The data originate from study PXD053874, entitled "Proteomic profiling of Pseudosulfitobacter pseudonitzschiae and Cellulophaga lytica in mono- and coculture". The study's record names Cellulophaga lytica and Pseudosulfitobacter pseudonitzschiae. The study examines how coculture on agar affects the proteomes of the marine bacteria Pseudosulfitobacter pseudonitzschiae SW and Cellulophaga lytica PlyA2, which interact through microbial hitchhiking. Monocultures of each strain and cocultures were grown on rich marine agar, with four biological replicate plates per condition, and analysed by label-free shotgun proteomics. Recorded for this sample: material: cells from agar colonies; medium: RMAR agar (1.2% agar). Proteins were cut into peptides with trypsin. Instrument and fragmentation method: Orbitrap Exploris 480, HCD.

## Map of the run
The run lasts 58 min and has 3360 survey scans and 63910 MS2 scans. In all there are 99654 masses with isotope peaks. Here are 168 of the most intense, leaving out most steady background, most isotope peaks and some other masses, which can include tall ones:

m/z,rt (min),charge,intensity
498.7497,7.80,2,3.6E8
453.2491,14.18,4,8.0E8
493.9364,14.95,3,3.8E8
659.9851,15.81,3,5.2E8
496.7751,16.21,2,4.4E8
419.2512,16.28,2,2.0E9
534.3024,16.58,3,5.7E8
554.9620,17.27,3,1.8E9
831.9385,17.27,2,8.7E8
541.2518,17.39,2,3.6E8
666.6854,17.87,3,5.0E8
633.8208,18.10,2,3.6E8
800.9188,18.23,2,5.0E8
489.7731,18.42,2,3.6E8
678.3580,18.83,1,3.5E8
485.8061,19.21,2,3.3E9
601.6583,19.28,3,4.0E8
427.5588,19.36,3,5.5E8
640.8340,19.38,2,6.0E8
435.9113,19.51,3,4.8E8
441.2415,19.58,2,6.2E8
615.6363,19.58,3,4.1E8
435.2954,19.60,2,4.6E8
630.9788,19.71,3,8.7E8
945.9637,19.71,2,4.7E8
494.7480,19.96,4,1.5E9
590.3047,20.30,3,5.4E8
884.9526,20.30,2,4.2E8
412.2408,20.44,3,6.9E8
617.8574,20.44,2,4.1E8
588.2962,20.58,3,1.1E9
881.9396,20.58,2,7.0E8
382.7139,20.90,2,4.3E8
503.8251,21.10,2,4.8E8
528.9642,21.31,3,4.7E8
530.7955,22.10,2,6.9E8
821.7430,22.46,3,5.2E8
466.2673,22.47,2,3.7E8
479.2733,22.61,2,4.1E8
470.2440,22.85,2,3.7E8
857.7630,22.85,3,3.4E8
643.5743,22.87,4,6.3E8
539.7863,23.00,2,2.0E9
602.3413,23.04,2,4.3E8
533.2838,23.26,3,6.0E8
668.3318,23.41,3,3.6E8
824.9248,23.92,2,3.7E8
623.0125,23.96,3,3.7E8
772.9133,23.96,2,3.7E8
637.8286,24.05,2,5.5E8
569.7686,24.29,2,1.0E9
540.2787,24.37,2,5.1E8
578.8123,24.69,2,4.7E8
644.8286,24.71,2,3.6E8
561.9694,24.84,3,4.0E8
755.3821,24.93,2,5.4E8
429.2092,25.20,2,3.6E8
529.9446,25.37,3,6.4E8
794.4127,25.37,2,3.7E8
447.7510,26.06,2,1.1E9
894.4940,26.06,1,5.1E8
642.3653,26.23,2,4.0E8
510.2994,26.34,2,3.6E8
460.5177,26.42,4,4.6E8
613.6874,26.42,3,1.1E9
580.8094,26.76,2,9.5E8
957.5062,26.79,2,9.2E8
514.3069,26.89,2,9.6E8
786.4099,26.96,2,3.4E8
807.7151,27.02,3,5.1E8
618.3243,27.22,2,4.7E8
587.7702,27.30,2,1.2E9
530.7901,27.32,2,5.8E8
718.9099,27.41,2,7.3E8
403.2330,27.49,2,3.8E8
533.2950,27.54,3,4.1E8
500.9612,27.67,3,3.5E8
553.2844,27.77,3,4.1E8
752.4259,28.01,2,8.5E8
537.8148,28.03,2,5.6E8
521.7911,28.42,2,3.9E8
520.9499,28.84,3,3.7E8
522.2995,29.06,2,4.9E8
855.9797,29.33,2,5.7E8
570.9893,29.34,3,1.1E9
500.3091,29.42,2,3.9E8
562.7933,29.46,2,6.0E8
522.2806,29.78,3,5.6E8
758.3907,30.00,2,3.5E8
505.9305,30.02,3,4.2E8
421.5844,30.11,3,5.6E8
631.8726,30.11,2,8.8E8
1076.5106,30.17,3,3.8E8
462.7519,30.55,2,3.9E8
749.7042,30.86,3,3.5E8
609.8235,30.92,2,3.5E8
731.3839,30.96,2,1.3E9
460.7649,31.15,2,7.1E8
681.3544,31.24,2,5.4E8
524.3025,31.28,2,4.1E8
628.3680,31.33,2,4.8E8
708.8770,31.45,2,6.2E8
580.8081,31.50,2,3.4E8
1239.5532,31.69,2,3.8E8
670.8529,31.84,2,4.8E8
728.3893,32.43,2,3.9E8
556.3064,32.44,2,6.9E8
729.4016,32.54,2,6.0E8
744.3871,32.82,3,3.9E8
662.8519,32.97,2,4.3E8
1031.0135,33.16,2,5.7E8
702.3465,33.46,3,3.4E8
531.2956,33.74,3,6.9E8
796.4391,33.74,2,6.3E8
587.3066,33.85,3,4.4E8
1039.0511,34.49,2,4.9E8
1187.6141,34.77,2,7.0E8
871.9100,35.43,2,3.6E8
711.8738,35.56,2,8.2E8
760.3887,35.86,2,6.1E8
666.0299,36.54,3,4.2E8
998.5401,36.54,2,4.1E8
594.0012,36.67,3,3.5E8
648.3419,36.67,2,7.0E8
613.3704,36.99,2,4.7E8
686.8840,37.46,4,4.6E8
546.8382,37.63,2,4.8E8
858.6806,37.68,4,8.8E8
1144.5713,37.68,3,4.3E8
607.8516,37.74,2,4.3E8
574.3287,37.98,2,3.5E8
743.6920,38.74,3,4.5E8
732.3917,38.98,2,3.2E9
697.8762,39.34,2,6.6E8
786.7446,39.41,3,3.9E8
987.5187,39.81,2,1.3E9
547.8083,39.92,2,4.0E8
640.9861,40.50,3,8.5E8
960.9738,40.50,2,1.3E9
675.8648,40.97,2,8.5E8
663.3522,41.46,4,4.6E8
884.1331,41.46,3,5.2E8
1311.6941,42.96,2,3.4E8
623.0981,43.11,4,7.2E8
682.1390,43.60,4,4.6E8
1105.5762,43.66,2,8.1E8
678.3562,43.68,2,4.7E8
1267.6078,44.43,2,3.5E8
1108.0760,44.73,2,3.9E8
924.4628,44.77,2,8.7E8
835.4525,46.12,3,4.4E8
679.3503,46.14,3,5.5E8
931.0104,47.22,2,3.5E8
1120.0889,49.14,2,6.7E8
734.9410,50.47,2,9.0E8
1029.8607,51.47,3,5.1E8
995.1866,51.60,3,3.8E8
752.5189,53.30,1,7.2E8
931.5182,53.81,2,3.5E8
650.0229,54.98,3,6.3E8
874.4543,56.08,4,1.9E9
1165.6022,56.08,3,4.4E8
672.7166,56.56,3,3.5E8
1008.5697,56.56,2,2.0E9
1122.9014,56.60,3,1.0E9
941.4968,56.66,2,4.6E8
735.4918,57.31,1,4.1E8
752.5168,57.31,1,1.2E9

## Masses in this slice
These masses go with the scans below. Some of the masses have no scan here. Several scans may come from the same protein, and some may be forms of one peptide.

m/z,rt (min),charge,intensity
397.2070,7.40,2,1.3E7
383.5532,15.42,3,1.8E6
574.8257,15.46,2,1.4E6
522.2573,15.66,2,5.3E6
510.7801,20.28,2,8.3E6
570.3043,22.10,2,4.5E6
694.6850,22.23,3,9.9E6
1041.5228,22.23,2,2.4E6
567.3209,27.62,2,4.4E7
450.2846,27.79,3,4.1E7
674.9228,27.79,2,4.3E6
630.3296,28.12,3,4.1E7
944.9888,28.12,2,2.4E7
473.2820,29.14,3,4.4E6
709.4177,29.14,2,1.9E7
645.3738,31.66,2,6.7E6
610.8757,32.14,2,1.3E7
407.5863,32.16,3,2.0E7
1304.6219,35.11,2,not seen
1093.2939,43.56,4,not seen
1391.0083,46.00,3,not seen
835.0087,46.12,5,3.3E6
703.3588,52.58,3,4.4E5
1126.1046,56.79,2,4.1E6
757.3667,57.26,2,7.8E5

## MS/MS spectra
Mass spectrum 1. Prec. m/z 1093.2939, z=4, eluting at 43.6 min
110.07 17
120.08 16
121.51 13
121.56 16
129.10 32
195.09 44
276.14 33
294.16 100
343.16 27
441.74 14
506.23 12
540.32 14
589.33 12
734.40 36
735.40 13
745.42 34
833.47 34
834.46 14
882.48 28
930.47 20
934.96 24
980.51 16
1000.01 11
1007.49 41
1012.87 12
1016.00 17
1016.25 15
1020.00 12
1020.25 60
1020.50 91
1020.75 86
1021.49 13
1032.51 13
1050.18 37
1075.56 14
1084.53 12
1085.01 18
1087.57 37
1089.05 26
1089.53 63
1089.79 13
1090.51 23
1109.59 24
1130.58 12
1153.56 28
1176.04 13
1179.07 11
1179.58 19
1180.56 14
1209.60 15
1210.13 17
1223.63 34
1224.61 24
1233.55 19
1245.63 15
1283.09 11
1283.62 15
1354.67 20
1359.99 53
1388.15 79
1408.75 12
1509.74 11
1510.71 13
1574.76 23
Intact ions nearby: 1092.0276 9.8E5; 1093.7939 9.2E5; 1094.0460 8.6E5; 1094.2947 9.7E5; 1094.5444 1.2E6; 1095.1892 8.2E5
Top hit: HGVPPFVVFQDPSIDDMALKYPTSMEDMLNIHGVGEGKAK
Confidence in the match: 0.90
Fragment matches:
294.16,b3
195.09,b2
1007.49,y19(2+)
734.40,b7
1223.63,b11
833.47,b8
745.42,y8
276.14,b3-H2O
129.10,y1-H2O
882.48,y9
343.16,internal GVGE
1089.05,precursor-NH3(4+)
1109.59,y11
110.07,H immonium
120.08,F immonium
1209.60,y22(2+)
441.74,y9(2+)
540.32,internal PPFVV
589.33,y6
1020.00,y37(4+)
1179.07,b21(2+)

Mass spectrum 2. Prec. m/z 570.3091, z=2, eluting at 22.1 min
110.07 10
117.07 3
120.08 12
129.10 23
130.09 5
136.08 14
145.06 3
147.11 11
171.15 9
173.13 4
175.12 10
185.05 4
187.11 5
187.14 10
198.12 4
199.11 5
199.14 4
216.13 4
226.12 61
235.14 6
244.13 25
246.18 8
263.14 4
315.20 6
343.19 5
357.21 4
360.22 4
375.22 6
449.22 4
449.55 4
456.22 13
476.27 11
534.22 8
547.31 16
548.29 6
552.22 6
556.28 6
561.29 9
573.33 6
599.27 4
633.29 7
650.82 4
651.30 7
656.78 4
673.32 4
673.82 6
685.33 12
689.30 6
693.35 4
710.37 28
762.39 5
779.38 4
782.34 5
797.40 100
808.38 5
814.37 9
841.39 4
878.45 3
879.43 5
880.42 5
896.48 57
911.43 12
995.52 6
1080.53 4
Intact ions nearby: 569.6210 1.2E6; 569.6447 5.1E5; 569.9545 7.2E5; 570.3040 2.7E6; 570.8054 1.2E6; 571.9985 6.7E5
Top hit: no confident match
Part of the spectrum fits: GSVVSYATEVK (2+, m/z 570.30): b2 145.06, y1 147.11, b3 244.13, y2 246.18, y4 476.27, y5 547.31, y6 710.37, y7 797.40, y8 896.48

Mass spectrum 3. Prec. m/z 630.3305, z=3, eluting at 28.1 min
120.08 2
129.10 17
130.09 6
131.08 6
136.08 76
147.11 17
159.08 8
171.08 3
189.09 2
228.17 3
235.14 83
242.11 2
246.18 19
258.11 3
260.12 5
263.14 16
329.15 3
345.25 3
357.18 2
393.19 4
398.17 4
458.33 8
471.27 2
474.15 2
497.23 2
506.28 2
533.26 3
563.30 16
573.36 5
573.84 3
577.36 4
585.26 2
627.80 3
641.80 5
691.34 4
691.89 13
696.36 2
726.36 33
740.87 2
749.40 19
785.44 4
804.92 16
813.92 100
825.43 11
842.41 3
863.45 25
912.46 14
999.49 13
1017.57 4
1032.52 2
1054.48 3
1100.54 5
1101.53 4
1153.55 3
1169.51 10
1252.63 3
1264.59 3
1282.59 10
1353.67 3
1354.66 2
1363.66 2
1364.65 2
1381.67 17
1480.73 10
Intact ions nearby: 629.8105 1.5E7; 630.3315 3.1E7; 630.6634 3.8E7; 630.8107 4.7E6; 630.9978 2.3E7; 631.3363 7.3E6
Top hit: YVEDNDIVRPDDLVVK
Confidence in the match: 0.99
Fragment matches:
813.92,y14(2+)
235.14,a2
136.08,Y immonium
863.45,y15(2+)
246.18,y2
749.40,y13(2+)
147.11,y1
129.10,y1-H2O
263.14,b2
804.92,y14-H2O(2+)
691.89,y12(2+)
458.33,y4
130.09,y1-NH3
573.36,y5
577.36,y10(2+)
785.44,y7
345.25,y3
228.17,y2-H2O
474.15,internal EDND
471.27,y8(2+)

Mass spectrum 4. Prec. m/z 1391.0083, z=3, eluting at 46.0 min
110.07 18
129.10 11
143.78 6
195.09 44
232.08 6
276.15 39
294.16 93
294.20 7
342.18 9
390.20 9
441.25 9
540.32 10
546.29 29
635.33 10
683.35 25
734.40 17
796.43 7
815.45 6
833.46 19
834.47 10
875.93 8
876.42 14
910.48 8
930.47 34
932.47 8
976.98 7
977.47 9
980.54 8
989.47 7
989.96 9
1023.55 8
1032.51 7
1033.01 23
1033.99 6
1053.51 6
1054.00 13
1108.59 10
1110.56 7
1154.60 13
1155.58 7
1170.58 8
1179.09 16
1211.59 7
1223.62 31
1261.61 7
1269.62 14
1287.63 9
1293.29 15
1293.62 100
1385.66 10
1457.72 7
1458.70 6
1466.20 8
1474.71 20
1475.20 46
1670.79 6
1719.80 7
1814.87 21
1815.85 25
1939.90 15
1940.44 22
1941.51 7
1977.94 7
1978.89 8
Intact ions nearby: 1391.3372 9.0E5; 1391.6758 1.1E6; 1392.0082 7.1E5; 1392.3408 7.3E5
Against scan 1, this peptide measures about 199.14 Da lighter. Recurring here: scan 1's b2, b3, b7, b8, b11 and b21(2+). Shifted by that mass: that scan's y6 to 390.20 (y4 here), y8 to 546.29 (y6 here), y9 to 683.35 (y7 here).
Top hit: HGVPPFVVFQDPSIDDMALKYPTSMEDMLNIHGVGEGK
Confidence in the match: 0.99
Fragment matches:
294.16,b3
1475.20,y27(2+)+i
195.09,b2
276.15,b3-H2O
1223.62,b11
546.29,y6
683.35,y7
1814.87,y17
1474.71,y27(2+)
833.46,b8
110.07,H immonium
734.40,b7
1179.09,b21(2+)
1293.29,y35(3+)
1269.62,y12
1154.60,y11
129.10,y1-H2O
635.33,b6
1108.59,b10
540.32,internal PPFVV
989.96,y18(2+)+i
441.25,internal VPPF
342.18,y7(2+)
390.20,y4
875.93,b16(2+)
1466.20,y27-NH3(2+)
980.54,b9
1170.58,b21-NH3(2+)
1023.55,y10
910.48,y9
976.98,b18(2+)
1977.94,y18
989.47,y18(2+)
796.43,y8
815.45,b8-H2O
1053.51,y19(2+)

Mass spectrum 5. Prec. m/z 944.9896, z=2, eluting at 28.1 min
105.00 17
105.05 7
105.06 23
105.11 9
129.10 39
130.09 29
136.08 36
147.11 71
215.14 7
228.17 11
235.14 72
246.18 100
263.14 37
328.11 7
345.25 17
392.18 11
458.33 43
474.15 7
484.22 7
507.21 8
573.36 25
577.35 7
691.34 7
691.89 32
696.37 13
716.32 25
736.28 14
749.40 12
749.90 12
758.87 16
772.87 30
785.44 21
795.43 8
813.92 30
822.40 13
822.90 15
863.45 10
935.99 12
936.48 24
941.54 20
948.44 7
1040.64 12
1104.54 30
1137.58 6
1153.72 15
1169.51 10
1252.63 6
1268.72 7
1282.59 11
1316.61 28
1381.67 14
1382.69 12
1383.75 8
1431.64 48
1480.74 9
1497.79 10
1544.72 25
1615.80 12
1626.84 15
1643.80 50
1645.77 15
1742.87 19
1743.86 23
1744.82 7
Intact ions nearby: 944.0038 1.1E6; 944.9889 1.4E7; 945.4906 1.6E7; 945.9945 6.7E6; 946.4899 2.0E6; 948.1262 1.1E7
Same neutral mass as scan 3, in a different charge state and at about the same time. Shared peaks include that scan's y4, y5, y7, y10(2+), y12(2+), y13(2+), y14(2+) and y15(2+).
Top hit: YVEDNDIVRPDDLVVK
Confidence in the match: 0.99
Fragment matches:
246.18,y2
235.14,a2
147.11,y1
1643.80,b14
1431.64,b12
458.33,y4
129.10,y1-H2O
263.14,b2
136.08,Y immonium
691.89,y12(2+)
1104.54,b9
772.87,b13(2+)
813.92,y14(2+)
130.09,y1-NH3
1316.61,b11
716.32,b12(2+)
573.36,y5
1544.72,b13
936.48,precursor-NH3(2+)
785.44,y7
941.54,y8
1742.87,b15
345.25,y3
822.90,b14(2+)+i
1626.84,y14
736.28,b6
822.40,b14(2+)
1615.80,a14
935.99,precursor-H2O(2+)
749.40,y13(2+)
228.17,y2-H2O
392.18,b3
1497.79,y13
863.45,y15(2+)
507.21,b4
474.15,internal EDND
948.44,b8
328.11,internal PDD
577.35,y10(2+)
1268.72,y11
484.22,internal RPDD

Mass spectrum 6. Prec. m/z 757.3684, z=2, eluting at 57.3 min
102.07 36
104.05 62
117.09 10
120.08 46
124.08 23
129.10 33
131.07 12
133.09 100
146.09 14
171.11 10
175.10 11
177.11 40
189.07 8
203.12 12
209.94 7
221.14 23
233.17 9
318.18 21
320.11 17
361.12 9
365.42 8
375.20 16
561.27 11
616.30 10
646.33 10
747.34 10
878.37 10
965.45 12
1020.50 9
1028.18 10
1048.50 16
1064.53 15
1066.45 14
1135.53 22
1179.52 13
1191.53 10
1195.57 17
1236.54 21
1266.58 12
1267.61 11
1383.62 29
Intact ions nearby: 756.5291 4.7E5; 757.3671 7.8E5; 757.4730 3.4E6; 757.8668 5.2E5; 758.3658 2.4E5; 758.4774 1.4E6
Top hit: KGHDPRVC[+71.0371]GSSGSR
Confidence in the match: 0.55
Fragment matches:
1195.57,b11
1191.53,y11

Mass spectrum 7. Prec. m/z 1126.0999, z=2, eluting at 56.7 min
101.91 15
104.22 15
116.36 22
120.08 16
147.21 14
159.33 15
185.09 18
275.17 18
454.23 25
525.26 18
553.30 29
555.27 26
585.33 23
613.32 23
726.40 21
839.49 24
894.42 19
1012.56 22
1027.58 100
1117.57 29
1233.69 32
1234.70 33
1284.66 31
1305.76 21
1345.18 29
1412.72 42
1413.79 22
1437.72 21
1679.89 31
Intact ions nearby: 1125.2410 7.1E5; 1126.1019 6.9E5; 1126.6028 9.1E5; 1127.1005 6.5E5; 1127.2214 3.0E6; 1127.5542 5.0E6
Top hit: GLELAELIKEMEQIVYSGTK
Confidence in the match: 0.60
Fragment matches:
1412.72,y12
1679.89,b15-NH3
555.27,y5
839.49,b8
613.32,b6
585.33,a6
726.40,b7

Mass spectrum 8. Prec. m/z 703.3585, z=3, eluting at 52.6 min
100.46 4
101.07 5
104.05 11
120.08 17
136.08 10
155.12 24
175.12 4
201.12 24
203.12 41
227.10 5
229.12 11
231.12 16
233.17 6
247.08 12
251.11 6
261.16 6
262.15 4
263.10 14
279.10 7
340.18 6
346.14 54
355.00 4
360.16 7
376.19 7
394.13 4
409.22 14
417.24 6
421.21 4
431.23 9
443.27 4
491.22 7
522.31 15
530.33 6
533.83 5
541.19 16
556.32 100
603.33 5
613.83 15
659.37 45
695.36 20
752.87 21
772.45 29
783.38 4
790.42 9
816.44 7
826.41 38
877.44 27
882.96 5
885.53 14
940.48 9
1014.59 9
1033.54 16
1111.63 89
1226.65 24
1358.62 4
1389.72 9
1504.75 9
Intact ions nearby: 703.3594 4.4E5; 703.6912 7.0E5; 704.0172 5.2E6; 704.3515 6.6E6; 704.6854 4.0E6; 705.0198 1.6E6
Top hit: none found
Part of the spectrum fits: VMDIFDYDPEILHIFSR (3+, m/z 704.02): y1 175.12, b2 231.12, y2 262.15, b3 346.14, y3 409.22, y4 522.31, y5 659.37, y6 772.45, y7 885.53, y9 1111.63, y10 1226.65, y11 1389.72, y12 1504.75

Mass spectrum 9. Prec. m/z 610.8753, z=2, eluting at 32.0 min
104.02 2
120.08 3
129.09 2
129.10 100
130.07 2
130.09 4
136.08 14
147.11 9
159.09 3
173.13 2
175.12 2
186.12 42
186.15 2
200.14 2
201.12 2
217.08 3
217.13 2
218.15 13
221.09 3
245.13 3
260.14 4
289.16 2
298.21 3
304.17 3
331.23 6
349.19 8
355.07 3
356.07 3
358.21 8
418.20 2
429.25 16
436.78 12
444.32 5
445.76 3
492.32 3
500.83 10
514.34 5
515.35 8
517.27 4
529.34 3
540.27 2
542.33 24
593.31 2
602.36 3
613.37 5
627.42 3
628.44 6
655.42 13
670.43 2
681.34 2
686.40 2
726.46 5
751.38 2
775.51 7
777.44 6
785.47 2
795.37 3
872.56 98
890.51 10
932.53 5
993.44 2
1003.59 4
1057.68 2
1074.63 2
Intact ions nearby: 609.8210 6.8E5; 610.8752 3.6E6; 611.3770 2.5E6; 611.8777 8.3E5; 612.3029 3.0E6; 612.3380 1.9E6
Top hit: YGKPFLALIAK
Confidence in the match: 0.99
Fragment matches:
129.10,y1-H2O
872.56,y8
186.12,internal GK
542.33,internal PFLAL
429.25,internal PFLA
136.08,Y immonium
655.42,internal PFLALI
218.15,y2
436.78,y8(2+)
890.51,b8
500.83,y9(2+)
147.11,y1
349.19,b3
358.21,internal PFL
515.35,y5
775.51,y7
331.23,y3
628.44,y6
444.32,y4
130.09,y1-NH3
1003.59,b9
245.13,internal PF
120.08,F immonium
221.09,b2
445.76,b8(2+)
602.36,precursor-NH3(2+)
529.34,y10(2+)
298.21,internal LAL
492.32,y9-NH3(2+)
1057.68,y10
593.31,b5
200.14,y2-H2O
217.13,internal PF-CO
201.12,y2-NH3
1074.63,b10

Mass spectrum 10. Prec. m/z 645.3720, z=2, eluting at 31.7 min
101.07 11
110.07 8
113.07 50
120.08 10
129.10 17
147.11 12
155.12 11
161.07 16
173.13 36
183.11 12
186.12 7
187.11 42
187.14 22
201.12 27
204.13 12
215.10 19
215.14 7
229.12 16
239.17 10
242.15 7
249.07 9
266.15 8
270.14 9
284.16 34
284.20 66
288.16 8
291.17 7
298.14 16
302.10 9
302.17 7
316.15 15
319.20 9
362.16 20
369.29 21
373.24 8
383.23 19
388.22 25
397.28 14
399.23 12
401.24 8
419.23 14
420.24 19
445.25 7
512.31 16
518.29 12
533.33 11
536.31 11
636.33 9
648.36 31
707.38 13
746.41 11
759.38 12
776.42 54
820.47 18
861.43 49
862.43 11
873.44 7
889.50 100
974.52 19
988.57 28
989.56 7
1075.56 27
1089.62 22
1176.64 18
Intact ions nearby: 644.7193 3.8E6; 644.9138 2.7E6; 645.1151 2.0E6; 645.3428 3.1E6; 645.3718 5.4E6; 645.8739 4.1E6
Top hit: LSTVLQDITTAK
Confidence in the match: 0.99
Fragment matches:
889.50,y8
776.42,y7
173.13,a2
284.16,b3-H2O
648.36,y6
988.57,y9
201.12,b2
1089.62,y10
420.24,y4
383.23,b4-H2O
1176.64,y11
129.10,y1-H2O
147.11,y1
759.38,y7-NH3
183.11,b2-H2O
536.31,y10-H2O(2+)
533.33,y5
101.07,Q immonium
319.20,y3
270.14,internal STV-H2O
401.24,b4
288.16,internal STV
373.24,a4
445.25,y8(2+)
302.17,b3

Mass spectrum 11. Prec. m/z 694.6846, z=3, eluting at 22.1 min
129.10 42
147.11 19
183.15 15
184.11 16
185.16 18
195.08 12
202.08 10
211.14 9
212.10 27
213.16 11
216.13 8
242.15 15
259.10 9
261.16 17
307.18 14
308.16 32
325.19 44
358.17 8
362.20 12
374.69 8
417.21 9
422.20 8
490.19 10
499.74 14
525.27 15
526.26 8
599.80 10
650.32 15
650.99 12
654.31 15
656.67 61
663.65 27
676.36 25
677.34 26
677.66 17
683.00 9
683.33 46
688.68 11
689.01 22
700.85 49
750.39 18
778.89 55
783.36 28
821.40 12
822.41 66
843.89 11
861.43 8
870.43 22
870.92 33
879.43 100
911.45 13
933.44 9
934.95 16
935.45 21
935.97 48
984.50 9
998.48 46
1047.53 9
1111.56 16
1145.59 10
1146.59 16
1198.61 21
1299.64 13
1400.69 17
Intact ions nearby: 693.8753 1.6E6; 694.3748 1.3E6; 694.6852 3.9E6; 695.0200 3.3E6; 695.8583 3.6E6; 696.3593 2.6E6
Top hit: NPLNSGVTTSISKEEYTNK
Confidence in the match: 0.99
Fragment matches:
879.43,y16(2+)
822.41,y15(2+)
656.67,y18(3+)
778.89,y14(2+)
700.85,y12(2+)
935.97,y17(2+)
998.48,y8
325.19,b3
129.10,y1-H2O
870.92,y16-NH3(2+)
308.16,b3-NH3
783.36,y6
212.10,b2
870.43,y16-H2O(2+)
689.01,precursor-NH3(3+)
1198.61,y10
147.11,y1
750.39,y13(2+)
261.16,y2
1400.69,y12
1111.56,y9
184.11,a2
183.15,internal PL-CO
525.27,y4
650.32,y11(2+)
654.31,y5
499.74,y8(2+)
307.18,b3-H2O
1299.64,y11
911.45,y7
195.08,b2-NH3
362.20,y3
688.68,precursor-H2O(3+)
202.08,internal NS
599.80,y10(2+)
211.14,internal PL
259.10,internal NSG
984.50,y18(2+)
422.20,b4-NH3
358.17,internal NSGV
526.26,b5
216.13,internal SK

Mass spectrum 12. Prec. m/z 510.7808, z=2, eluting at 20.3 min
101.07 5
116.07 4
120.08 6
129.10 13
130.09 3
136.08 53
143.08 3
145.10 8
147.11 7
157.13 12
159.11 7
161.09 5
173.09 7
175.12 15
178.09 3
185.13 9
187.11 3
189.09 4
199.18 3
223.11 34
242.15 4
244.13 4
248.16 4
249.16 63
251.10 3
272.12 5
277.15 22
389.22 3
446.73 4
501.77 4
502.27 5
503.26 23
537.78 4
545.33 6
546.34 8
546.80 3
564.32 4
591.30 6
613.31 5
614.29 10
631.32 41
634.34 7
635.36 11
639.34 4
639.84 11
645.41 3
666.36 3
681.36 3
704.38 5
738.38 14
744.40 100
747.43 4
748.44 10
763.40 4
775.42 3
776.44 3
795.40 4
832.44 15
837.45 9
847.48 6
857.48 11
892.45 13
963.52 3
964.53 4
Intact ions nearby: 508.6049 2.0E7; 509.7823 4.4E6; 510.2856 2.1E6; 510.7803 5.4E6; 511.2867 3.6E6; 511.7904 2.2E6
Top hit: YIIQNVDR
Confidence in the match: 0.99
Fragment matches:
744.40,y6
249.16,a2
136.08,Y immonium
631.32,y5
503.26,y4
277.15,b2
175.12,y1
857.48,y7
614.29,y5-NH3
502.27,precursor-NH3(2+)
101.07,Q immonium
613.31,y5-H2O
242.15,internal IQ
501.77,precursor-H2O(2+)
389.22,y3

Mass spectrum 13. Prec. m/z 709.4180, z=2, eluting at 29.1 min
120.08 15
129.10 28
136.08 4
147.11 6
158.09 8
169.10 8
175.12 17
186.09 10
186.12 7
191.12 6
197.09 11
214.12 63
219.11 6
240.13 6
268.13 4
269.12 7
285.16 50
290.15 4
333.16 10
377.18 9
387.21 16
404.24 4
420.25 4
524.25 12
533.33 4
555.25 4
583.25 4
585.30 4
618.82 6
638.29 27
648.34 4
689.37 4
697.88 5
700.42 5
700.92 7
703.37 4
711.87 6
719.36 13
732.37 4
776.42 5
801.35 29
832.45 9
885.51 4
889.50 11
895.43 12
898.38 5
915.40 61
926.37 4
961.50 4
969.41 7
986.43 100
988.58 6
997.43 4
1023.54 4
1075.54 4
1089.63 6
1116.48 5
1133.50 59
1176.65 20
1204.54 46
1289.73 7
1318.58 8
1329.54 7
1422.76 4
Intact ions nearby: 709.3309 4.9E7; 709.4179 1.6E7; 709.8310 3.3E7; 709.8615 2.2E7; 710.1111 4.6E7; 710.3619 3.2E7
Compared with scan 10, the neutral mass is about 128.09 Da heavier. Shared peaks include that scan's y1, y4, y5, y7, y8, y9, y10 and y11.
Top hit: KLSTVLQDITTAK
Confidence in the match: 0.90
Fragment matches:
129.10,y1-H2O
1176.65,y11
889.50,y8
700.92,precursor-NH3(2+)
1289.73,y12
147.11,y1
988.58,y9
1089.63,y10
700.42,precursor-H2O(2+)
776.42,y7
533.33,y5
885.51,b8
420.25,y4
Another precursor seems to contribute: VNAFANYNFSDR (2+, m/z 709.33): y1 175.12, b2 214.12, b3 285.16, y2 290.15, y3 377.18, y4 524.25, y6 801.35, y7 915.40, y8 986.43, y9 1133.50, y10 1204.54

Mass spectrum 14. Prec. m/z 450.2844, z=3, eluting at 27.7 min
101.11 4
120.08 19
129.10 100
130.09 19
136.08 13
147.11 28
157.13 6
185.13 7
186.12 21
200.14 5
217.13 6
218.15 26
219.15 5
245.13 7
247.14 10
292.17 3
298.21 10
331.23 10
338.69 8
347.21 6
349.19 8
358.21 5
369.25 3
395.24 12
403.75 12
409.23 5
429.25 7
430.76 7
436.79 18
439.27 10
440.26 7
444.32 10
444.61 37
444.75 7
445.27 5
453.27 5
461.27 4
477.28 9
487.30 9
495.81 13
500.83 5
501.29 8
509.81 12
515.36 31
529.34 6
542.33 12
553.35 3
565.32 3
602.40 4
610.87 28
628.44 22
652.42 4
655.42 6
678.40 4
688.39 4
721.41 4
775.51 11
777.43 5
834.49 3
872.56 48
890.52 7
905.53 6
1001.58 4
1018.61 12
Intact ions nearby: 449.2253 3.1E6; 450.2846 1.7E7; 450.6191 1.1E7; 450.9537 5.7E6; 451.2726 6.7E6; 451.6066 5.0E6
Relative to scan 9, this peptide measures about 128.10 Da heavier. The peaks in common include that scan's y4, y5, y6, y7, y8, y8(2+), y9(2+) and y10(2+). Moved by the same mass, divided by the ion's charge: that scan's b2 to 349.19 (b3 here), b3 to 477.28 (b4 here), b5 to 721.41 (b6 here), b8 to 1018.61 (b9 here), b8(2+) to 509.81 (b9(2+) here).
Top hit: KYGKPFLALIAK
Confidence in the match: 0.99
Fragment matches:
129.10,y1-H2O
872.56,y8
444.61,precursor-NH3(3+)
515.36,y5
147.11,y1
610.87,y11(2+)
218.15,y2
628.44,y6
186.12,internal GK
120.08,F immonium
130.09,y1-NH3
436.79,y8(2+)
136.08,Y immonium
509.81,b9(2+)
1018.61,b9
542.33,internal PFLAL
775.51,y7
331.23,y3
444.32,y4
298.21,internal LAL
477.28,b4
501.29,b9-NH3(2+)
349.19,b3
185.13,internal LA
444.75,b8-NH3(2+)
429.25,internal PFLA
245.13,internal PF
217.13,internal PF-CO
905.53,b8
529.34,y10(2+)
157.13,internal LA-CO
500.83,y9(2+)
453.27,b8(2+)
200.14,y2-H2O
358.21,internal PFL
409.23,b7-NH3(2+)
721.41,b6
101.11,a1
1001.58,b9-NH3
369.25,internal ALIA
834.49,b7
292.17,b2

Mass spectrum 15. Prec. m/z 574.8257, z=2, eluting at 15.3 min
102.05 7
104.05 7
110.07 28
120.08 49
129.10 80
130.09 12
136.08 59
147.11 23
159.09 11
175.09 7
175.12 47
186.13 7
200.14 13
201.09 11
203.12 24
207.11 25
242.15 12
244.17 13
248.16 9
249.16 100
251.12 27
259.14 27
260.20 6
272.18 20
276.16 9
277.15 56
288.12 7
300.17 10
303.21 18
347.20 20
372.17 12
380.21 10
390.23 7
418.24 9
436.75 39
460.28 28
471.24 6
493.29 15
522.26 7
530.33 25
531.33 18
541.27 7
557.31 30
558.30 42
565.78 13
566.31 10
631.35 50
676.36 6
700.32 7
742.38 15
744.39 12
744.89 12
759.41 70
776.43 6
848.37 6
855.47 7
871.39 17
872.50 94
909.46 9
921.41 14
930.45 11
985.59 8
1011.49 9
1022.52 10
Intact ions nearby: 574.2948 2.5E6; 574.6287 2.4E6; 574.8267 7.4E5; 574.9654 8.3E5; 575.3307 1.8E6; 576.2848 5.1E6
Against scan 12, the neutral mass is about 128.09 Da heavier. Recurring here: that scan's b2. Shifted by that mass: that scan's y1 to 303.21 (y2 here), y4 to 631.35 (y5 here), y5 to 759.41 (y6 here), y6 to 872.50 (y7 here), y7 to 985.59 (y8 here).
Top hit: YIIQNVDRK
Confidence in the match: 0.99
Fragment matches:
249.16,a2
872.50,y7
129.10,y1-H2O
759.41,y6
136.08,Y immonium
277.15,b2
631.35,y5
436.75,y7(2+)
147.11,y1
303.21,y2
493.29,y8(2+)
742.38,y6-NH3
130.09,y1-NH3
242.15,internal IQ
380.21,y6(2+)
566.31,precursor-NH3(2+)
418.24,y3
985.59,y8
390.23,b3
855.47,y7-NH3

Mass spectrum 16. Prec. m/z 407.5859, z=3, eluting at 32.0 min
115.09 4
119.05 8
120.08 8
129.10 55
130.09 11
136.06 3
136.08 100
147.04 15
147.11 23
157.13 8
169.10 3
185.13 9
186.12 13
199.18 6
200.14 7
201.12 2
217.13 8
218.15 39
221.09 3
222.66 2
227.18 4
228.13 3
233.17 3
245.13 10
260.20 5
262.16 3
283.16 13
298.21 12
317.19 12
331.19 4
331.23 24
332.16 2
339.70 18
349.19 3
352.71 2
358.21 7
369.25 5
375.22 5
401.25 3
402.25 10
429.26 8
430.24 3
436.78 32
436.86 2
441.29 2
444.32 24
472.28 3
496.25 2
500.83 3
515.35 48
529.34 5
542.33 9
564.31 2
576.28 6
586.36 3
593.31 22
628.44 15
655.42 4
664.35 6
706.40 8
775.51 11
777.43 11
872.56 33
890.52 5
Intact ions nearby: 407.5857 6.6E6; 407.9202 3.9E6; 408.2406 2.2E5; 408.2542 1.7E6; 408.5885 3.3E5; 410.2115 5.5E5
Same neutral mass as scan 9, at another charge and at about the same time. Shared peaks include scan 9's y4, y5, y6, y7, y8, y8(2+), y9(2+) and y10(2+).
Top hit: YGKPFLALIAK
Confidence in the match: 0.99
Fragment matches:
136.08,Y immonium
129.10,y1-H2O
515.35,y5
218.15,y2
872.56,y8
436.78,y8(2+)
331.23,y3
444.32,y4
147.11,y1
593.31,b5
628.44,y6
186.12,internal GK
298.21,internal LAL
777.43,b7
130.09,y1-NH3
775.51,y7
245.13,internal PF
185.13,internal LA
542.33,internal PFLAL
706.40,b6
217.13,internal PF-CO
120.08,F immonium
157.13,internal LA-CO
200.14,y2-H2O
358.21,internal PFL
576.28,b5-NH3
199.18,internal LI-CO
369.25,internal ALIA
890.52,b8
529.34,y10(2+)
655.42,internal PFLALI
227.18,internal LI
430.24,internal GKPF
221.09,b2
500.83,y9(2+)
349.19,b3
222.66,y4(2+)
201.12,y2-NH3
332.16,b3-NH3

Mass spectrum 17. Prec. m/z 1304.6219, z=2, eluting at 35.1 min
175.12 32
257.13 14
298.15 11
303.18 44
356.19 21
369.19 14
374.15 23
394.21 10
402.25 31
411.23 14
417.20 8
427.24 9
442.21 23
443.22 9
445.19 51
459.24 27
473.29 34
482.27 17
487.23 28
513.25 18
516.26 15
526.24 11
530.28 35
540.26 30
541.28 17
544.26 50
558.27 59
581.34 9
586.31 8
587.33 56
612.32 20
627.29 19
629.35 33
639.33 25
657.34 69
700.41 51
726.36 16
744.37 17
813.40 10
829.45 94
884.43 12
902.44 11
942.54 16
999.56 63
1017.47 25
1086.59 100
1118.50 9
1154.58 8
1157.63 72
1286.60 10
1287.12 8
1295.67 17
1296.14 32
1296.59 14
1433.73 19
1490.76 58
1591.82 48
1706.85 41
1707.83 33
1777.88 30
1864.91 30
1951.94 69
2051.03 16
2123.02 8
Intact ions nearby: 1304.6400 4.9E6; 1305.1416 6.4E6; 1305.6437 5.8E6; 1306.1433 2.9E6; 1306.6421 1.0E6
Top hit: unidentified

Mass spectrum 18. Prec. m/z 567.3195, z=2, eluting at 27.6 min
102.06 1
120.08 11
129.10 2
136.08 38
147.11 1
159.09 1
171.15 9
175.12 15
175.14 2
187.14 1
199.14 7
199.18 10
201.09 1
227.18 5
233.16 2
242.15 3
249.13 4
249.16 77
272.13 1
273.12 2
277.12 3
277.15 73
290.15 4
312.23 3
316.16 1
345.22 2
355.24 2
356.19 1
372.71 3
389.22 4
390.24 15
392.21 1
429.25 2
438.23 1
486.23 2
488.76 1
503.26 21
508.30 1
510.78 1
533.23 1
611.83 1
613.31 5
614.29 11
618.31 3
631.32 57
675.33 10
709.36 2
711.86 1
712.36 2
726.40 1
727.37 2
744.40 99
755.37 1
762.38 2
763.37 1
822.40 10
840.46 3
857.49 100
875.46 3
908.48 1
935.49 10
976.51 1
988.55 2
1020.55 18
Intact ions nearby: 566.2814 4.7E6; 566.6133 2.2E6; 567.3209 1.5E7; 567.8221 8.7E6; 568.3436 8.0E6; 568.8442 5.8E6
Relative to scan 12, the neutral mass is about 113.08 Da heavier. Shared peaks include scan 12's y1, y3, y4, y5, y6 and y7. Shifted by that mass: that scan's b2 to 390.24 (b3 here).
Top hit: LYIIQNVDR
Confidence in the match: 0.99
Fragment matches:
857.49,y7
744.40,y6
249.16,a2
277.15,b2
631.32,y5
136.08,Y immonium
503.26,y4
1020.55,y8
175.12,y1
390.24,b3
614.29,y5-NH3
199.18,internal II-CO
613.31,y5-H2O
227.18,internal II
389.22,y3
290.15,y2
372.71,y6(2+)
242.15,internal IQ
840.46,y7-NH3
355.24,internal IIQ
429.25,y7(2+)
727.37,y6-NH3
486.23,y4-NH3
273.12,y2-NH3
510.78,y8(2+)
316.16,y5(2+)
356.19,internal IQN

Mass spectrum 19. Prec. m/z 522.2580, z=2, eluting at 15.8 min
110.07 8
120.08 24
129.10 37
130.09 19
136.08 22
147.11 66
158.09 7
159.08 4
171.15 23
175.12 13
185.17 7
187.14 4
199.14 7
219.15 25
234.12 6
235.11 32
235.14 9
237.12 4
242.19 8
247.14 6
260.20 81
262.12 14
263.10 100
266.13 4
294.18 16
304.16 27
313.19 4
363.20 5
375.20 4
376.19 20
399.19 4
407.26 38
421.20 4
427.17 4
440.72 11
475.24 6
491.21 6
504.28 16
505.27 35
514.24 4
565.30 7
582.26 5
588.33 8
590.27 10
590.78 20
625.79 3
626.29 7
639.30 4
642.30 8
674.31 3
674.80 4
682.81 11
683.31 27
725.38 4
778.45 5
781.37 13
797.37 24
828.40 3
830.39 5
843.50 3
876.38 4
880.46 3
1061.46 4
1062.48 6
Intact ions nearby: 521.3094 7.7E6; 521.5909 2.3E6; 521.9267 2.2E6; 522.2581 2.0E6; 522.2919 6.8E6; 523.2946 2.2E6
Top hit: FVSAAFHQH
Confidence in the match: 0.50
Alternative assignments: YVDTPYGTK (0.10)
The fragments do not clearly separate these candidates.
Fragment matches (best match):
219.15,a2
120.08,F immonium
797.37,y7
110.07,H immonium
247.14,b2
266.13,y2-H2O
639.30,y5
399.19,y7(2+)
421.20,y3

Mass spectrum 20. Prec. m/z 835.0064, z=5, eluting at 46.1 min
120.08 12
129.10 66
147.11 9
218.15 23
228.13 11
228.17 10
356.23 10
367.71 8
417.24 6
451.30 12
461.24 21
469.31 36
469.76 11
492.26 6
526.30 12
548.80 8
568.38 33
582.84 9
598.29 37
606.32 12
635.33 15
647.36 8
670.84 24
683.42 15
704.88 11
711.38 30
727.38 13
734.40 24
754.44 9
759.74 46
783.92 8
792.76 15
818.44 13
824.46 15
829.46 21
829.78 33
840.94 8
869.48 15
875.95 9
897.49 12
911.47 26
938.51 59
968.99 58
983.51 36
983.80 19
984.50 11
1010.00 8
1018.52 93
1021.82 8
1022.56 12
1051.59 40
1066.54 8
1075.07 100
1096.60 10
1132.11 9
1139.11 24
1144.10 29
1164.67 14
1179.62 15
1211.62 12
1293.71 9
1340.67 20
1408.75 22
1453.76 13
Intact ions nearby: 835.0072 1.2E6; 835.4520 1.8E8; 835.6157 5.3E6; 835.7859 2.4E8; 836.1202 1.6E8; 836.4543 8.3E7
Top hit: HGVPPFVVFQDPSIDDMALKYPTSMEDMLNIHGVGEGK
Confidence in the match: 0.60
Fragment matches:
129.10,y1-H2O
734.40,b7
635.33,b6
120.08,F immonium
147.11,y1
1021.82,y28(3+)
367.71,b7(2+)
417.24,b8(2+)
Another precursor seems to contribute: GAVKLVDADNIDELINLLHNEAK (3+, m/z 835.45): y2 218.15, b3 228.13, y4 461.24, b5 469.31, b6 568.38, y5 598.29, b7 683.42, y6 711.38, b9 869.48, y8 938.51, y9 1051.59, y10 1164.67, b13 1340.67, y12 1408.75, b14 1453.76

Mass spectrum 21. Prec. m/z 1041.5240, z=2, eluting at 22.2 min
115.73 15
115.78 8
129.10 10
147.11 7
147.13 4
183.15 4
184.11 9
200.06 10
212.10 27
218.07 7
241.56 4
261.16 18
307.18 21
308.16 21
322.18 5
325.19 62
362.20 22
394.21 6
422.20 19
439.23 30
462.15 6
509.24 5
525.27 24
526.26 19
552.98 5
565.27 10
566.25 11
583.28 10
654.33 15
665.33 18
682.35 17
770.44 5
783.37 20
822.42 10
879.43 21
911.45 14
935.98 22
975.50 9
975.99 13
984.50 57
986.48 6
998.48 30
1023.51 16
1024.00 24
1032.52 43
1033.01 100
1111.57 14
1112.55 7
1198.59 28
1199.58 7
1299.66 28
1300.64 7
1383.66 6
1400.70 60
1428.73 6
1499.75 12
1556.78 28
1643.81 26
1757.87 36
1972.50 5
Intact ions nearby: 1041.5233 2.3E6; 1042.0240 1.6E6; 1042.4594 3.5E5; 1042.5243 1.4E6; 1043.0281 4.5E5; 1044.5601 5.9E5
The same neutral mass as scan 11, at another charge and at about the same time. Recurring here: that scan's y9, y10, y11, y12, y15(2+), y16(2+), y17(2+) and y18(2+).
Top hit: NPLNSGVTTSISKEEYTNK
Confidence in the match: 0.99
Fragment matches:
1033.01,precursor-NH3(2+)
325.19,b3
1400.70,y12
984.50,y18(2+)
1032.52,precursor-H2O(2+)
1757.87,y16
998.48,y8
439.23,b4
1198.59,y10
1299.66,y11
1556.78,y14
212.10,b2
1643.81,y15
525.27,y4
935.98,y17(2+)
362.20,y3
307.18,b3-H2O
308.16,b3-NH3
879.43,y16(2+)
526.26,b5
422.20,b4-NH3
665.33,b7-NH3
261.16,y2
682.35,b7
1111.57,y9
911.45,y7
975.99,y18-NH3(2+)
1499.75,y13
566.25,b6-NH3
129.10,y1-H2O
565.27,b6-H2O
822.42,y15(2+)
583.28,b6
975.50,y18-H2O(2+)
184.11,a2
147.11,y1
1428.73,b14
1383.66,y12-NH3
509.24,b5-NH3

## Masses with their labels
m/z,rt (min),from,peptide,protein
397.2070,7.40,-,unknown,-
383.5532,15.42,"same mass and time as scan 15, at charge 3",YIIQNVDRK,DNA helicase RecQ (F0RFC3)
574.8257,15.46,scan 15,YIIQNVDRK,DNA helicase RecQ (F0RFC3)
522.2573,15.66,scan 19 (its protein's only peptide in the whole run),FVSAAFHQH (uncertain),"Esterase (F0RF36), if the peptide is right (rests on one peptide)"
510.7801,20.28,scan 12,YIIQNVDR,DNA helicase RecQ (F0RFC3)
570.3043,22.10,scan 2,unknown,-
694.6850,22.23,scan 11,NPLNSGVTTSISKEEYTNK,Phosphoribosyltransferase (F0RIB2)
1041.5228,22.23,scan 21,NPLNSGVTTSISKEEYTNK,Phosphoribosyltransferase (F0RIB2)
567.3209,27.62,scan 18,LYIIQNVDR,DNA helicase RecQ (F0RFC3)
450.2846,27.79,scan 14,KYGKPFLALIAK,DNA helicase RecQ (F0RFC3)
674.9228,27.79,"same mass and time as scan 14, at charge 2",KYGKPFLALIAK,DNA helicase RecQ (F0RFC3)
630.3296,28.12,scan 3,YVEDNDIVRPDDLVVK,DNA helicase RecQ (F0RFC3)
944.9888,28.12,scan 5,YVEDNDIVRPDDLVVK,DNA helicase RecQ (F0RFC3)
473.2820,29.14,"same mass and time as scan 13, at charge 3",KLSTVLQDITTAK,Phosphoribosyltransferase (F0RIB2)
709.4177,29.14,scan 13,KLSTVLQDITTAK,Phosphoribosyltransferase (F0RIB2)
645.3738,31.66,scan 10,LSTVLQDITTAK,Phosphoribosyltransferase (F0RIB2)
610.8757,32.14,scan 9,YGKPFLALIAK,DNA helicase RecQ (F0RFC3)
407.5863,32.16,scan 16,YGKPFLALIAK,DNA helicase RecQ (F0RFC3)
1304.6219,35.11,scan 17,unknown,-
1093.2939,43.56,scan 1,HGVPPFVVFQDPSIDDMALKYPTSMEDMLNIHGVGEGKAK,DNA helicase RecQ (F0RFC3)
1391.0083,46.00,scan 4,HGVPPFVVFQDPSIDDMALKYPTSMEDMLNIHGVGEGK,DNA helicase RecQ (F0RFC3)
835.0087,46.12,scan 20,HGVPPFVVFQDPSIDDMALKYPTSMEDMLNIHGVGEGK (uncertain),"DNA helicase RecQ (F0RFC3), if the peptide is right"
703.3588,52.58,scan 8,unknown,-
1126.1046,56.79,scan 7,GLELAELIKEMEQIVYSGTK (uncertain),"DNA helicase RecQ (F0RFC3), if the peptide is right"
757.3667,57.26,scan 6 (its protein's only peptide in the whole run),KGHDPRVC[+71.0371]GSSGSR (uncertain),"Helix-turn-helix domain-containing protein (A0A073J9I0), if the peptide is right (rests on one peptide)"

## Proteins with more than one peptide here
- Scans 1, 3, 4, 5, 9, 12, 14, 15, 16 and 18: 8 peptides of DNA helicase RecQ (Celly_0030, F0RFC3). These scans cover residues 557-624 and 634-643 of its 733 residues. Scans 7 and 20 may belong here too.
- Scans 10, 11, 13 and 21: 3 peptides of Phosphoribosyltransferase (Celly_0403, F0RIB2). These scans cover residues 47-59 and 71-89 of its 165 residues.